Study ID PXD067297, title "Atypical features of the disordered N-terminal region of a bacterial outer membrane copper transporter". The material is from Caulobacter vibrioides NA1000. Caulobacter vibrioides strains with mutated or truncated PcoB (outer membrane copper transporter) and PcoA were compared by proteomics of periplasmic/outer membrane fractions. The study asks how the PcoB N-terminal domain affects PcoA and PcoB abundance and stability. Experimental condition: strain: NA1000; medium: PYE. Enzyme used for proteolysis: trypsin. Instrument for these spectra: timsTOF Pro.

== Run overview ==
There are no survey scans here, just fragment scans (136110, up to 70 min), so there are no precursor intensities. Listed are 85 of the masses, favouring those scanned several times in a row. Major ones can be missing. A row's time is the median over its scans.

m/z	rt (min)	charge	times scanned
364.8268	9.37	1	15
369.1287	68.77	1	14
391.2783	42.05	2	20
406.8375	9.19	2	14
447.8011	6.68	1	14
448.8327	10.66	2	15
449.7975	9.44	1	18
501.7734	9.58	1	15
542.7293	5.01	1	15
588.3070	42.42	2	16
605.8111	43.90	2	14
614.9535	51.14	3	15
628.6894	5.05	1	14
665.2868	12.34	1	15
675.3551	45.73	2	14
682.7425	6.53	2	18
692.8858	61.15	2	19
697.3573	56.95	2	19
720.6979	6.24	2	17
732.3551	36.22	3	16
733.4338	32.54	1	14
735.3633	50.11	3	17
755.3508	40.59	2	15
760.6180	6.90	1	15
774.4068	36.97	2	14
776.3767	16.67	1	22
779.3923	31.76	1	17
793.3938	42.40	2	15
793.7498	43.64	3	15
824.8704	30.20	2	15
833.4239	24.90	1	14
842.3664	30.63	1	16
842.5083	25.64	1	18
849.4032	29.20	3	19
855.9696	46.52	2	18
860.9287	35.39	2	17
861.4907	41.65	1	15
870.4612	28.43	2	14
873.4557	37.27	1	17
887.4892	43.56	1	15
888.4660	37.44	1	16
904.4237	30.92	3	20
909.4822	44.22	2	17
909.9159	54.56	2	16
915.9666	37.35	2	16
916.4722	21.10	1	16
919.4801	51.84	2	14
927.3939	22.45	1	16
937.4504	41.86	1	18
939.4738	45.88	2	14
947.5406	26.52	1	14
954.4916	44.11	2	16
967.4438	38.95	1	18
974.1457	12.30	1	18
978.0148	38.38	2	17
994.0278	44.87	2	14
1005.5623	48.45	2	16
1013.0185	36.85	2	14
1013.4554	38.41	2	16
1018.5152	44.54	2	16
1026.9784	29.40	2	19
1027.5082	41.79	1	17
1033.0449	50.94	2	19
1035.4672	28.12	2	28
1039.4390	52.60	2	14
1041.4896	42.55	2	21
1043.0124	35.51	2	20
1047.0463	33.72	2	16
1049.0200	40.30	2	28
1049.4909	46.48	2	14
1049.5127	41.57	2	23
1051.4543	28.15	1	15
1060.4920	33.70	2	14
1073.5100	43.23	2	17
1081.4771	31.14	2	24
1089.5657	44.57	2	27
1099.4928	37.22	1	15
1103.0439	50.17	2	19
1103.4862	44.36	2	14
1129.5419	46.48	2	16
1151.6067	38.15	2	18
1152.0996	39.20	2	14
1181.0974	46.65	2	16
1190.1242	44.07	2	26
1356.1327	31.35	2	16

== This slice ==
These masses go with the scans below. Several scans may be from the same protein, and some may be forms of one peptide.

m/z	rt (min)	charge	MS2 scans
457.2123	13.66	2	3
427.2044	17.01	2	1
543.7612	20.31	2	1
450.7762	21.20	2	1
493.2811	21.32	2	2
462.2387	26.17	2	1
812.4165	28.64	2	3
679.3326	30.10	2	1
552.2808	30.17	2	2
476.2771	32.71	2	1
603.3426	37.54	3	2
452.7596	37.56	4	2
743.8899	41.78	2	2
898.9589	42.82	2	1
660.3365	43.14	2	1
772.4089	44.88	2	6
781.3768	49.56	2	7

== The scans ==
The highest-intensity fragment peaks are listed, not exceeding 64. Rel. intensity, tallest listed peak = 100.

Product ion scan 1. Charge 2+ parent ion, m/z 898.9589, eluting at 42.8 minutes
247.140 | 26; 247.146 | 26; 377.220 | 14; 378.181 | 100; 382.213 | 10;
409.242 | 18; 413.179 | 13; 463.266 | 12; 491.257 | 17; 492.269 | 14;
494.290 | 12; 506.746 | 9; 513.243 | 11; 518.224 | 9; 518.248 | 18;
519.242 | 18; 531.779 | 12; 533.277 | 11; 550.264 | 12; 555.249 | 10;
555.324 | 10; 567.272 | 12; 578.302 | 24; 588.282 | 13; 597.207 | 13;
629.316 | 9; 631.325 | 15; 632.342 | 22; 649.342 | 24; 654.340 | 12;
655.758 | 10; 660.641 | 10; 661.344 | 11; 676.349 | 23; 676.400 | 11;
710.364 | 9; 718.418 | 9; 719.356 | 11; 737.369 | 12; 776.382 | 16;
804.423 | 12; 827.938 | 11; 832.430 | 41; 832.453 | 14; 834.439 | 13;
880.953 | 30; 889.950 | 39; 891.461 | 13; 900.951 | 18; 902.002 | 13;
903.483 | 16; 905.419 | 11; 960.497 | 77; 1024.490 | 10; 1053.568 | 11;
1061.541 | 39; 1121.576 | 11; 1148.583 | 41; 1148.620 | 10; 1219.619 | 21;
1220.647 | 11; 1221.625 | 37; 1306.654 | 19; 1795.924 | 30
Peptide candidates:
1. VFMISASTGAGVEDLTAK (confidence 99%)
Peak labels:
b_3	378.18
y_10	960.50
y_8	832.43
y_12	1148.58
precursor-H2O²⁺	889.95
y_11	1061.54
b_2	247.15
b_6	649.34
b_5	578.30
y_6	676.35
y_13	1219.62
y_14	1306.65
y_9	903.48
b_6-H2O	631.33
b_12	1121.58
y_15²⁺	710.36

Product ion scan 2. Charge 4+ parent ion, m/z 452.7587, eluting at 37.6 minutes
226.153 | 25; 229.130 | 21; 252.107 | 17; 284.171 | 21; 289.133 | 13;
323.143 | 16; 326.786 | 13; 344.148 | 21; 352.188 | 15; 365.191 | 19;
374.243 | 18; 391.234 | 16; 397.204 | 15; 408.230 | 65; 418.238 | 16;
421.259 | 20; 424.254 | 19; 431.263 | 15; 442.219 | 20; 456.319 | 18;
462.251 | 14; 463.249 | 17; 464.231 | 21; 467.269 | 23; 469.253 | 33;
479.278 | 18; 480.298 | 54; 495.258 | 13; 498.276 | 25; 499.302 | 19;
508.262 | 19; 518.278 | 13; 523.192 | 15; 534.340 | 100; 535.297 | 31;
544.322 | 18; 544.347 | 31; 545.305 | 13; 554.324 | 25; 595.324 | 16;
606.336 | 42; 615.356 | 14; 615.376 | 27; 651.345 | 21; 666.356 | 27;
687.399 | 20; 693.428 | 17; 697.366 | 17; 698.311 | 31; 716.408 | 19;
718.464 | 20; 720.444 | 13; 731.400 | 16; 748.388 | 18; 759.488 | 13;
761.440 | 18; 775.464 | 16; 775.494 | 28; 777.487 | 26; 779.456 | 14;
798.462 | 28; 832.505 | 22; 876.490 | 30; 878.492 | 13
Peptide candidates:
1. GGHAIVALNVPLADPVHK (confidence 99%)
Peak labels:
b_9-H2O²⁺	408.23
y_4	480.30
b_7	606.34
b_6	535.30
y_8	876.49
y_6	666.36
y_2	284.17
LNVP internal	424.25
y_9-H2O²⁺	479.28
y_7-H2O	761.44
b_3	252.11
b_4	323.14
y_5	595.32
PLAD internal	397.20
y_10²⁺	545.31

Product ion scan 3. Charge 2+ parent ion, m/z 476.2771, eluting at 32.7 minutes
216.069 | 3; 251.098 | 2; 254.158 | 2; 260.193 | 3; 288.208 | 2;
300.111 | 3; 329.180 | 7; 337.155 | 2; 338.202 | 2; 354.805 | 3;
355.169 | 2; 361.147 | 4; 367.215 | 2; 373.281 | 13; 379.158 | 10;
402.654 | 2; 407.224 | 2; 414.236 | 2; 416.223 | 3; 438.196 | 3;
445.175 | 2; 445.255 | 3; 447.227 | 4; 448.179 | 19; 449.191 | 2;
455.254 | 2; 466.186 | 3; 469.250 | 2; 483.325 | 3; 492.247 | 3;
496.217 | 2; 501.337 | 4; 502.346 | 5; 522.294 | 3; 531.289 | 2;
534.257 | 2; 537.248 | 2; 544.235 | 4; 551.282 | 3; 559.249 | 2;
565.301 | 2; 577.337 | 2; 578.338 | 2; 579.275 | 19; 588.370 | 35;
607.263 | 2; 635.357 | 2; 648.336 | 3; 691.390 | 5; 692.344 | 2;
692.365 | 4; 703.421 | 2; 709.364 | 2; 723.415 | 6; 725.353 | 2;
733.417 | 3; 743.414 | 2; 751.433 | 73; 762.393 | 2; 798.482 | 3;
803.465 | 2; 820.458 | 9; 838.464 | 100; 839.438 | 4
Peptide candidates:
1. ISYSQLLK (confidence 99%)
Peak labels:
y_7	838.46
y_6	751.43
y_5	588.37
b_5	579.28
y_3	373.28
YSQ internal	379.16
y_7-H2O	820.46
SQL internal	329.18
b_6	692.37
y_4	501.34
YSQ-H2O internal	361.15
y_6-H2O	733.42
YSQL internal	492.25
y_2	260.19
y_4-H2O	483.33
a_5	551.28
y_6-H2O²⁺	367.22

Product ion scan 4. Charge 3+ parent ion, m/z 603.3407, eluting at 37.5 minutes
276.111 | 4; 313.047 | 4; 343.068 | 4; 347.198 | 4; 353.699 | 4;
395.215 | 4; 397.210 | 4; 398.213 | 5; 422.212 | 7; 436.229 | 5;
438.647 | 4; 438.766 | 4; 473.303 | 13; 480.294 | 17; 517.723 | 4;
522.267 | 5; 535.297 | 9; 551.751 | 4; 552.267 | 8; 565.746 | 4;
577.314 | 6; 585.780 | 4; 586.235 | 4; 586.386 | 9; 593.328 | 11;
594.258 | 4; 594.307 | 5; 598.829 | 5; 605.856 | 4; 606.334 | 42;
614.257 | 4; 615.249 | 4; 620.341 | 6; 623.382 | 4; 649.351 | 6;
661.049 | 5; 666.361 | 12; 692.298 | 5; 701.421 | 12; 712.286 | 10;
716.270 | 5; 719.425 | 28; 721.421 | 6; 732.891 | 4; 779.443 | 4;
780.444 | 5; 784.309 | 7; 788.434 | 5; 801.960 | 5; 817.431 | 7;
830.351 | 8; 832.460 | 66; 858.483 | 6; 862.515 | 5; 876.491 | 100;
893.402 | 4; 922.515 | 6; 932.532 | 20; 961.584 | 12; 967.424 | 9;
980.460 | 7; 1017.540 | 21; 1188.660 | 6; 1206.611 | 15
Same neutral mass as scan 2, at another charge and at about the same time. Recurring here: scan 2's b_6, b_7, y_4, y_6 and y_8.
Peptide candidates:
1. GGHAIVALNVPLADPVHK (confidence 90%)
Peak labels:
y_8	876.49
b_7	606.33
b_8	719.43
b_10	932.53
y_4	480.29
y_6	666.36
b_8-H2O	701.42
y_11-NH3²⁺	593.33
b_6	535.30
y_5-H2O	577.31
y_8-H2O	858.48
b_5	436.23
PLAD internal	397.21
y_7	779.44

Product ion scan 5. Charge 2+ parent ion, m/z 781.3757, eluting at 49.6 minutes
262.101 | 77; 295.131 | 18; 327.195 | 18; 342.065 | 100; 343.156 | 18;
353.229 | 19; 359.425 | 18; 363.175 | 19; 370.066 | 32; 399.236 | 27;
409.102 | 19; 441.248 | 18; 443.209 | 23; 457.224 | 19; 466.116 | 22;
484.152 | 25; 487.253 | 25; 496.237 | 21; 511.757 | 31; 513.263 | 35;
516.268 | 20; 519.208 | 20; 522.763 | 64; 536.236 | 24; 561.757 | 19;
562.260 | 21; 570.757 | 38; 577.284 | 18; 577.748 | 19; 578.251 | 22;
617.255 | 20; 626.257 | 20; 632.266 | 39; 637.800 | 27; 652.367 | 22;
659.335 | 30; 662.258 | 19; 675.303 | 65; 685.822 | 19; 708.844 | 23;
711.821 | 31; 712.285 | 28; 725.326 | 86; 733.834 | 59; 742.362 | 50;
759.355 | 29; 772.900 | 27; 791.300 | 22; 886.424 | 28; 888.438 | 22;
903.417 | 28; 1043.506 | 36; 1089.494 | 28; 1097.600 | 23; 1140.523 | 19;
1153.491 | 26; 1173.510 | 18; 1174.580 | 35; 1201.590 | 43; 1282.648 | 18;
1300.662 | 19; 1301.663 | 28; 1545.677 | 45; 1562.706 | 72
Peptide candidates:
1. GTPGFSGADLANLVNE (confidence 60%)
Peak labels:
y_2	262.10
b_8	675.30
b_13	1201.59
y_6	659.34
b_10	903.42
b_14 iso1	1301.66
y_4-NH3	457.22
b_14	1300.66
y_3-H2O	343.16
b_14-H2O	1282.65

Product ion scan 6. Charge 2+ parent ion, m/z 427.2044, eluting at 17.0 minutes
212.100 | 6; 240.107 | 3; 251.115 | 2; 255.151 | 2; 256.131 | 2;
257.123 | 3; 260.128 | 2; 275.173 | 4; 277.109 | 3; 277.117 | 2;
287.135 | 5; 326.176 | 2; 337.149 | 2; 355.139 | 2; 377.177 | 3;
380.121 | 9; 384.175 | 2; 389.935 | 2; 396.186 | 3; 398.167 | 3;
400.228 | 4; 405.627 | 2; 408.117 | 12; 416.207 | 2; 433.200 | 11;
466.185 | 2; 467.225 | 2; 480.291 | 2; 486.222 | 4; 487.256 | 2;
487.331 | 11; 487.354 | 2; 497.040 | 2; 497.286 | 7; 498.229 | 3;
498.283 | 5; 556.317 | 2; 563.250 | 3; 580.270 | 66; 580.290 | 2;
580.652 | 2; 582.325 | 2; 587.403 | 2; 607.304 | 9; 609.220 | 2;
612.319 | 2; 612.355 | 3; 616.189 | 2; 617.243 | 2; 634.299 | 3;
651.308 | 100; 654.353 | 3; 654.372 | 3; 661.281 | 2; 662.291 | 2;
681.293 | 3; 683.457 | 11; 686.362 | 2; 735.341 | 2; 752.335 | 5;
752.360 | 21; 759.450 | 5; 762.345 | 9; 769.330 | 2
Peptide candidates:
1. TTAFEER (confidence 98%)
Peak labels:
y_5	651.31
y_4	580.27
y_6	752.36
y_3	433.20
y_2-NH3	287.14
y_4-NH3	563.25
b_3-H2O	256.13
FE internal	277.12
b_6-H2O	661.28
y_6-NH3	735.34

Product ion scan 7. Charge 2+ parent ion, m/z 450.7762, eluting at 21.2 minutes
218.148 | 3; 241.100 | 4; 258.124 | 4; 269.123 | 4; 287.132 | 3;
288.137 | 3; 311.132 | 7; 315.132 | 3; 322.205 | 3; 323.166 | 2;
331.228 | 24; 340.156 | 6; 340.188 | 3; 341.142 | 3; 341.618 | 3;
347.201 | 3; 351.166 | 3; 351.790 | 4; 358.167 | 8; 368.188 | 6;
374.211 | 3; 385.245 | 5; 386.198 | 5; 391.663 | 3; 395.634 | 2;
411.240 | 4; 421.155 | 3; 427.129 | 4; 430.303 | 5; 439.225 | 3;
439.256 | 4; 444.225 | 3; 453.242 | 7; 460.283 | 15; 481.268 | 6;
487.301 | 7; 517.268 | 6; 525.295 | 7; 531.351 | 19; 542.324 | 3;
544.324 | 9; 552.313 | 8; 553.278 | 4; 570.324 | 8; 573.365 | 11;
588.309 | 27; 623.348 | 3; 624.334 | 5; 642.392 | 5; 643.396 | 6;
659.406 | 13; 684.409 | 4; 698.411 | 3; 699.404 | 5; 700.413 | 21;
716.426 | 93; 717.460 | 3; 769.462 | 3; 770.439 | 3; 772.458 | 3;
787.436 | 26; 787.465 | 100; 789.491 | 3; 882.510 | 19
Peptide candidates:
1. IAGQTVLAK (confidence 99%)
Peak labels:
y_8	787.47
y_7	716.43
y_3	331.23
y_5	531.35
y_6	659.41
b_6-H2O	552.31
b_6	570.32
b_5-H2O	453.24
y_6-NH3	642.39
TVLA internal	385.25
y_4	430.30
y_7-NH3	699.40
GQT-H2O internal	269.12
y_8-NH3	770.44
y_7-H2O	698.41
y_2	218.15
a_6	542.32
y_8-H2O	769.46
GQT internal	287.13

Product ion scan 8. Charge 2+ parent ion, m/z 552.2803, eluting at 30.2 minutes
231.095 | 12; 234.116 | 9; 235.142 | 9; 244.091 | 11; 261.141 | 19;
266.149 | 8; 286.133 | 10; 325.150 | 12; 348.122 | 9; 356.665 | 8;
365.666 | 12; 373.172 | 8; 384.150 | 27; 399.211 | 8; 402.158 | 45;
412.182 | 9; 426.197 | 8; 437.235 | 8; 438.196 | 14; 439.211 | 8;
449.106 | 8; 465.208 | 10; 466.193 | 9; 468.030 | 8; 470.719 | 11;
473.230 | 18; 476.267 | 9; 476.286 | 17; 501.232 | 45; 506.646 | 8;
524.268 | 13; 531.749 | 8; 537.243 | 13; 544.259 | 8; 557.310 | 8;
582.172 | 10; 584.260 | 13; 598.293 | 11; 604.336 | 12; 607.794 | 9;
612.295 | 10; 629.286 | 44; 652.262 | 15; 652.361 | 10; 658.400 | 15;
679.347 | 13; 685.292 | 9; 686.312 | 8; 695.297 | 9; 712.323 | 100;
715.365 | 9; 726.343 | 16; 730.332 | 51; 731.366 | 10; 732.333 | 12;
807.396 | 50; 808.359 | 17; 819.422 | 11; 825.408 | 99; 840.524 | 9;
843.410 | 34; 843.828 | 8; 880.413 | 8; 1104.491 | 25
Peptide candidates:
1. SAQDVQTIIE (confidence 99%)
Peak labels:
b_7-H2O	712.32
b_8-H2O	825.41
b_7	730.33
b_4	402.16
b_5	501.23
b_6	629.29
b_8	843.41
b_4-H2O	384.15
y_2	261.14
a_5	473.23
QD internal	244.09

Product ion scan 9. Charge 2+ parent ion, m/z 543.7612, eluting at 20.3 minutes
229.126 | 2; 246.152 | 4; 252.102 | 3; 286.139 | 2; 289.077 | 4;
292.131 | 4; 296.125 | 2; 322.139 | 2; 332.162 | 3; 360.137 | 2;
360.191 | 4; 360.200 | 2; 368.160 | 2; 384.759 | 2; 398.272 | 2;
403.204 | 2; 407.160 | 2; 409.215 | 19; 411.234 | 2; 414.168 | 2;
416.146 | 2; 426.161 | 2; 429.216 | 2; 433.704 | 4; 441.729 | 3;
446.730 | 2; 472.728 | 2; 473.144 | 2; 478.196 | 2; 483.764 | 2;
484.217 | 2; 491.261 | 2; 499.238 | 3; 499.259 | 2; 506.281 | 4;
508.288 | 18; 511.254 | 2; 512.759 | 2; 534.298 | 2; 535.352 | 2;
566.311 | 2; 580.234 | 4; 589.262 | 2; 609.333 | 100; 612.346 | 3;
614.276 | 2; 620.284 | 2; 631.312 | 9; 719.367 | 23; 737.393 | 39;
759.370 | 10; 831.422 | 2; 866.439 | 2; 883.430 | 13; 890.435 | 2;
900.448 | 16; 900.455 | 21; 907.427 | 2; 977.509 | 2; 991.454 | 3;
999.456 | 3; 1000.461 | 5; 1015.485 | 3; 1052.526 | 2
Peptide candidates:
1. ADYQTVYAR (confidence 99%)
Peak labels:
y_5	609.33
y_6	737.39
y_7	900.46
y_3	409.22
y_4	508.29
y_7-NH3	883.43
YQ internal	292.13
y_6-H2O²⁺	360.19
y_2	246.15
y_8-H2O²⁺	499.24
y_7-H2O²⁺	441.73
y_8	1015.49
y_4-NH3	491.26
y_2-NH3	229.13
b_4	478.20
a_3	322.14

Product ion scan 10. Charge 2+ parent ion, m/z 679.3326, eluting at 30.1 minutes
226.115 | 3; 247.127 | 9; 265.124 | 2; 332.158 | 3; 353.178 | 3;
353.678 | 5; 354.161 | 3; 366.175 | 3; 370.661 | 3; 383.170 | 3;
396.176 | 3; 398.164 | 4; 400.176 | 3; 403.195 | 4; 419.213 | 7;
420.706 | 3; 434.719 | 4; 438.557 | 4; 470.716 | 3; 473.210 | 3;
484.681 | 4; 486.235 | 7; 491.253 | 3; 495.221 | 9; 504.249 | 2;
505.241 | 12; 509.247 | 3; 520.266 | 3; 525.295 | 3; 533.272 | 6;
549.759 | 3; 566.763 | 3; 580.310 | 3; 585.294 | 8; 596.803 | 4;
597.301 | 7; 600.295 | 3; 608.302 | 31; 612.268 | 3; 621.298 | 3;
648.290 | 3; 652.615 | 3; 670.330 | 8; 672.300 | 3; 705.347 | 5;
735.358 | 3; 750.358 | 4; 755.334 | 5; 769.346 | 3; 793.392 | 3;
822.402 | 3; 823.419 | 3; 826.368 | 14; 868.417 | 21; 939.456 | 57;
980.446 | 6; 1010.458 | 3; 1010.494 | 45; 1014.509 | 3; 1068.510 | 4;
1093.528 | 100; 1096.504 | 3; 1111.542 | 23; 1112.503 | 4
Peptide candidates:
1. VHEELPYAATVE (confidence 99%)
Peak labels:
b_10-H2O	1093.53
b_8	939.46
b_9	1010.49
b_5	608.30
b_10	1111.54
b_7	868.42
y_2	247.13
b_4	495.22
precursor-H2O²⁺	670.33
y_4	419.21
b_6	705.35
b_11-H2O²⁺	596.80
PYAA internal	403.20
y_7	750.36
b_7²⁺	434.72
a_5	580.31
b_6²⁺	353.18
PYA internal	332.16
b_3	366.18

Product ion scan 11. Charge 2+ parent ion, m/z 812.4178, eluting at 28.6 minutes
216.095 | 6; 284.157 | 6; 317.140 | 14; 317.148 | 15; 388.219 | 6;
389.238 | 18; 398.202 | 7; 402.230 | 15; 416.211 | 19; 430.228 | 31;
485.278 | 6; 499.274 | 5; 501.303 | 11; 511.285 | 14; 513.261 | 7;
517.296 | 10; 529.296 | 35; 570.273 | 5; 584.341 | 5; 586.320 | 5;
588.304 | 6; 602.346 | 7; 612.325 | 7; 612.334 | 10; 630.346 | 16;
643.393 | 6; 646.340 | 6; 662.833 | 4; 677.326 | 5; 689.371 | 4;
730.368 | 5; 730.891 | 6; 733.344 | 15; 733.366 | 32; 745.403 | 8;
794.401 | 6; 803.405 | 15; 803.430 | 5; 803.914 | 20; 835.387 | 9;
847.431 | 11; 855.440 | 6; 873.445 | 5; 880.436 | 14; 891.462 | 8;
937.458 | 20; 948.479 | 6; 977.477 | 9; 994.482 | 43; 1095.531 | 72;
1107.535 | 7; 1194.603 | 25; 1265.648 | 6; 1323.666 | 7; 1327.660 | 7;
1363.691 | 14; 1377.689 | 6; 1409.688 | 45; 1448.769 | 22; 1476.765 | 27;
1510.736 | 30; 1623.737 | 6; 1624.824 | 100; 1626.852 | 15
Peptide candidates:
1. ITSGAVTGGFSEQKLE (confidence 99%)
Peak labels:
y_10	1095.53
y_14	1409.69
y_9	994.48
b_6	529.30
y_6	733.37
b_5	430.23
y_15	1510.74
b_15	1476.77
y_11	1194.60
a_15	1448.77
precursor-NH3²⁺	803.91
y_8	937.46
y_3	389.24
b_7	630.35
precursor-H2O²⁺	803.41
b_6-H2O	511.29
y_7	880.44
b_14	1363.69
a_6	501.30
y_4	517.30
b_7-H2O	612.33
b_10	891.46
a_7	602.35
b_12	1107.54
b_3-H2O	284.16
y_5	646.34
SGA internal	216.10
y_12	1265.65
b_15-NH3²⁺	730.37
b_10-H2O	873.45

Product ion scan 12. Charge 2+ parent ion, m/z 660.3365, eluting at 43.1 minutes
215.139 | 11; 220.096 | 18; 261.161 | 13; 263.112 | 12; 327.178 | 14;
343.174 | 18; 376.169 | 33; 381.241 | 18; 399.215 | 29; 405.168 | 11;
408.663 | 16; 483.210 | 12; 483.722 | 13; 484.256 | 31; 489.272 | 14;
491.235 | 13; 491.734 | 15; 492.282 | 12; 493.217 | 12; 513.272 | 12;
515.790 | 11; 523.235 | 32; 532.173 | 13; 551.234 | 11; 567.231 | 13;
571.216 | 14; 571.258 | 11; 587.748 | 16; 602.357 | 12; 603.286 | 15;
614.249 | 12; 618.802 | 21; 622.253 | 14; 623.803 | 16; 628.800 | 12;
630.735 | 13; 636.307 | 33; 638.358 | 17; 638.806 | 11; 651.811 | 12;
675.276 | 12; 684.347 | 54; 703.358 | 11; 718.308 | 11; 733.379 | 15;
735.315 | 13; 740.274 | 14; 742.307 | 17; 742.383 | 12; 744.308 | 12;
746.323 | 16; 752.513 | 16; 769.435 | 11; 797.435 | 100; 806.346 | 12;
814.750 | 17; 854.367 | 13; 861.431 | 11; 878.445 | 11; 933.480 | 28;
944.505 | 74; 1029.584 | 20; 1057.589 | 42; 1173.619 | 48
Peptide candidates:
1. KNAPC[Carbamidomethyl]IIFIDE (confidence 98%)
Peak labels:
b_7	797.44
b_8	944.51
b_6	684.35
b_9	1057.59
y_3	376.17
y_4	523.24
PC[Carbamidomethyl]II internal	484.26
b_7²⁺	399.22
a_9	1029.58
IFID internal	489.27
precursor-NH3²⁺	651.81
a_7	769.44
b_5	571.26

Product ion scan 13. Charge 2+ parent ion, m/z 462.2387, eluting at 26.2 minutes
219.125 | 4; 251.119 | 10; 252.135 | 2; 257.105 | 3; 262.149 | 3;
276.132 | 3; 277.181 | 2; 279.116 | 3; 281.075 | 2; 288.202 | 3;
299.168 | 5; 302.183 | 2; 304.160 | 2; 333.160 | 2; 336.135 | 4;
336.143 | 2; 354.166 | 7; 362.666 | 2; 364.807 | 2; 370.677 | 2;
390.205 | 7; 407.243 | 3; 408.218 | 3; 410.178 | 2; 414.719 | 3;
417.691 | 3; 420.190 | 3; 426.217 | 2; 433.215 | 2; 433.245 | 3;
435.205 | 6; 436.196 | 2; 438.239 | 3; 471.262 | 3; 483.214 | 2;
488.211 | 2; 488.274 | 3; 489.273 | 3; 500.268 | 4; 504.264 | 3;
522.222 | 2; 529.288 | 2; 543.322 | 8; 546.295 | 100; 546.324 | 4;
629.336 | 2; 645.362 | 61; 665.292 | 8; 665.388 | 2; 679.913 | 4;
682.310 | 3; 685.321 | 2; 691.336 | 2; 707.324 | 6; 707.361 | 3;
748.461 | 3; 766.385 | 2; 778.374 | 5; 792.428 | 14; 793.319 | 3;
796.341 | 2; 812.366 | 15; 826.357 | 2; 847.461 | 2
Peptide candidates:
1. MFVGVGASR (confidence 99%)
Peak labels:
y_6	546.30
y_7	645.36
y_8	792.43
a_2	251.12
y_4	390.21
b_4	435.21
y_5	489.27
b_2	279.12
y_2	262.15
y_5-H2O	471.26

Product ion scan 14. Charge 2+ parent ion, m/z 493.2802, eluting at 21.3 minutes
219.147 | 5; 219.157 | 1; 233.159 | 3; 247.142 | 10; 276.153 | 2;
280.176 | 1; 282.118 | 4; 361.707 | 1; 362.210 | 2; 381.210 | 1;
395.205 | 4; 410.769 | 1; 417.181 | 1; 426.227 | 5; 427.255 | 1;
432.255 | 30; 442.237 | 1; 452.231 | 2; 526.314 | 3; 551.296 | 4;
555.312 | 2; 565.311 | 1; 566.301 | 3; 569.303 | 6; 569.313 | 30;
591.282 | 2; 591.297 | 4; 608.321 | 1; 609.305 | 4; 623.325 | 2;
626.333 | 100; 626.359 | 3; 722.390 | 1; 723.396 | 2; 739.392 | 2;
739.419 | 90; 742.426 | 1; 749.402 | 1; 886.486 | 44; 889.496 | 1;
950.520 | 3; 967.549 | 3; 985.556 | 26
Peptide candidates:
1. VFLGHSVAR (confidence 99%)
Peak labels:
y_6	626.33
y_7	739.42
y_8	886.49
y_5	569.31
y_4	432.26
precursor	985.56
b_2	247.14
a_2	219.15
y_6-NH3	609.31
GHS internal	282.12
LGHS internal	395.21
y_5-H2O²⁺	276.15
b_6-H2O	623.33
b_7-H2O	722.39
y_6-H2O	608.32

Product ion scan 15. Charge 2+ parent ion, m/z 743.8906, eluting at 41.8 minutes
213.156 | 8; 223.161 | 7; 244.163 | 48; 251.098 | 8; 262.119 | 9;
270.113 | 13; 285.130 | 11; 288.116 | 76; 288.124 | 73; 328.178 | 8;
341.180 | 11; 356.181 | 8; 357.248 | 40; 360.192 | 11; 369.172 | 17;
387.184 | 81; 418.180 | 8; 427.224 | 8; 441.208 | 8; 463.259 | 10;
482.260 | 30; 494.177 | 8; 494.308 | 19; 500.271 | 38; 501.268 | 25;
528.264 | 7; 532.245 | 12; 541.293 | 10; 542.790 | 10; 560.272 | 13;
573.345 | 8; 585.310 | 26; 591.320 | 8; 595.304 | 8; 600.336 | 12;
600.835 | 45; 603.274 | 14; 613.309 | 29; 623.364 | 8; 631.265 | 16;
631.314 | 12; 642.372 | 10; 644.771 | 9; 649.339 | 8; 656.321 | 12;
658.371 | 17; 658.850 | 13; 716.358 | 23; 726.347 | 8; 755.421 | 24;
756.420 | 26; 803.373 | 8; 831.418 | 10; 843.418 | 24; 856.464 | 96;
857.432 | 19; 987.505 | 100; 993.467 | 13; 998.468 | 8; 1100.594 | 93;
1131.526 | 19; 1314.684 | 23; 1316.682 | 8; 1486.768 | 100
Peptide candidates:
1. TADVLMTNFHLPK (confidence 99%)
Peak labels:
precursor	1486.77
y_8	987.51
y_7	856.46
y_9	1100.59
b_4	387.18
b_3	288.12
y_2	244.16
y_3	357.25
b_5	500.27
b_5-H2O	482.26
b_6-H2O	613.31
y_6	755.42
y_11	1314.68
y_4	494.31
b_4-H2O	369.17
b_9	993.47
b_3-H2O	270.11
y_10²⁺	600.34
b_6	631.31
NF internal	262.12
y_11-NH3²⁺	649.34
y_10-H2O²⁺	591.32

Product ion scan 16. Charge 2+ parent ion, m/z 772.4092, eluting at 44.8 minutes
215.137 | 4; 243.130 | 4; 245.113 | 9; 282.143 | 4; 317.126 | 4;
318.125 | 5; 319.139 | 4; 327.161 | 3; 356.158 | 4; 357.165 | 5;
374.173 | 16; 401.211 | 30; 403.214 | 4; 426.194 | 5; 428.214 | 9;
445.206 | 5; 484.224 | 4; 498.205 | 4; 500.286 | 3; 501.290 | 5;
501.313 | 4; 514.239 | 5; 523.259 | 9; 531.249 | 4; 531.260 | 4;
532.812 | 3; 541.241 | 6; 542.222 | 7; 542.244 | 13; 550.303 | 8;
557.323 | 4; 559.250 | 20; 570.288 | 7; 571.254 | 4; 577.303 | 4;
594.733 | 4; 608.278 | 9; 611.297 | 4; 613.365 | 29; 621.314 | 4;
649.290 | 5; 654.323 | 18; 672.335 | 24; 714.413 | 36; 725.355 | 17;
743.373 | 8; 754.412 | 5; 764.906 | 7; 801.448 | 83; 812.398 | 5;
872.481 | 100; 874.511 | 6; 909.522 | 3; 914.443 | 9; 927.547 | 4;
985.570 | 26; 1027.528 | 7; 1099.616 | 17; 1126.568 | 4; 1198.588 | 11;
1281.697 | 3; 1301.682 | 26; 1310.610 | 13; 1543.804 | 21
Peptide candidates:
1. EIMANLASTIVRPE (confidence 99%)
Peak labels:
y_8	872.48
y_7	801.45
y_6	714.41
y_3	401.21
y_5	613.37
y_9	985.57
y_12	1301.68
b_6	672.34
precursor	1543.80
b_5	559.25
b_6-H2O	654.32
b_7-H2O	725.36
y_10	1099.62
b_3	374.17
b_9-NH3	914.44
y_2	245.11
y_10²⁺	550.30
b_7	743.37
b_5-NH3	542.22
b_10-NH3	1027.53
b_5-H2O	541.24
b_4	445.21
b_8-H2O	812.40
a_5	531.26
a_2	215.14
b_3-H2O	356.16
MAN internal	317.13
y_11-NH3²⁺	577.30
b_11-NH3	1126.57
b_2	243.13
y_4	500.29
b_12-H2O	1281.70

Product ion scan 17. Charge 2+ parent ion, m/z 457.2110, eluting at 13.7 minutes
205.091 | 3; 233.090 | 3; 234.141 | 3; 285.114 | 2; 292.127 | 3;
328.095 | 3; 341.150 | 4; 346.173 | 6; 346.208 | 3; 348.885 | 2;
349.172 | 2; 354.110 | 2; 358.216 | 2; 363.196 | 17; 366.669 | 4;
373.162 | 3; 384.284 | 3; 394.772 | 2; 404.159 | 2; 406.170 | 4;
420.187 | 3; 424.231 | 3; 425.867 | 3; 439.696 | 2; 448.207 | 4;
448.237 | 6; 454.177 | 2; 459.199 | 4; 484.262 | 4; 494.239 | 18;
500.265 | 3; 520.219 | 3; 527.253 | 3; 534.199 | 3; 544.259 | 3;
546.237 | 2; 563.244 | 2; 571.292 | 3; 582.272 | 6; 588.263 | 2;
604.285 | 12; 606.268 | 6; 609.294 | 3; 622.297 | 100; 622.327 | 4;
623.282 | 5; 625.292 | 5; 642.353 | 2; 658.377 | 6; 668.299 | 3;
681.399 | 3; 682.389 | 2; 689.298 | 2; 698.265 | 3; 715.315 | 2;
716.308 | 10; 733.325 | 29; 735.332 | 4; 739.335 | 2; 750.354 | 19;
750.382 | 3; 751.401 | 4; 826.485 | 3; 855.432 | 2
Peptide candidates:
1. YQQMTSR (confidence 99%)
Peak labels:
y_5	622.30
y_6-NH3	733.33
y_6	750.35
y_4	494.24
y_3	363.20
y_5-H2O	604.29
y_3-NH3	346.17
y_6-H2O²⁺	366.67
precursor-H2O²⁺	448.21
b_4-NH3	534.20
b_2	292.13
b_3	420.19

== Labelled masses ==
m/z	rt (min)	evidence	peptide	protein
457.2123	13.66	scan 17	YQQMTSR	ftsH
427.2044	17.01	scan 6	TTAFEER	era
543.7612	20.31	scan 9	ADYQTVYAR	queA
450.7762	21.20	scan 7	IAGQTVLAK	ftsH
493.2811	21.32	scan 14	VFLGHSVAR	ftsH
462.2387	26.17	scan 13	MFVGVGASR	ftsH
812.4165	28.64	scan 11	ITSGAVTGGFSEQKLE	DUF4136 domain-containing protein (A0A0H3C597)
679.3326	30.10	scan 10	VHEELPYAATVE	era
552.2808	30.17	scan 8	SAQDVQTIIE	era
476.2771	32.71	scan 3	ISYSQLLK	ftsH
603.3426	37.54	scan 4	GGHAIVALNVPLADPVHK	ftsH
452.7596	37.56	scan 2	GGHAIVALNVPLADPVHK	ftsH
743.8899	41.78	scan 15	TADVLMTNFHLPK	queA
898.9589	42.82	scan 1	VFMISASTGAGVEDLTAK	era
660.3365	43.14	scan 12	KNAPC[Carbamidomethyl]IIFIDE	ftsH
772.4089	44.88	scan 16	EIMANLASTIVRPE	DUF4136 domain-containing protein (A0A0H3C597)
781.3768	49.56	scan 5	GTPGFSGADLANLVNE (uncertain)	ftsH, if the peptide is right

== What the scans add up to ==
- Scans 1, 6, 8 and 10: 4 peptides of GTPase Era (era, B8H630). These scans cover residues 117-126, 166-183 and 221-239 of its 316 residues.
- Scans 2, 3, 4, 7, 12, 13, 14 and 17: 7 peptides of ATP-dependent zinc metalloprotease FtsH (ftsH, B8H444). These scans cover residues 34-41, 53-61, 223-231, 241-251, 415-432, 458-464 and 524-532 of its 626 residues. Scan 5 may belong here too.
- Scans 9 and 15: 2 peptides of S-adenosylmethionine:tRNA ribosyltransferase-isomerase (queA, B8GVF3). These scans cover residues 182-190 and 309-321 of its 366 residues.
- Scans 11 and 16: 2 peptides of DUF4136 domain-containing protein (CCNA_00124, A0A0H3C597). These scans cover residues 31-46 and 180-193 of its 195 residues.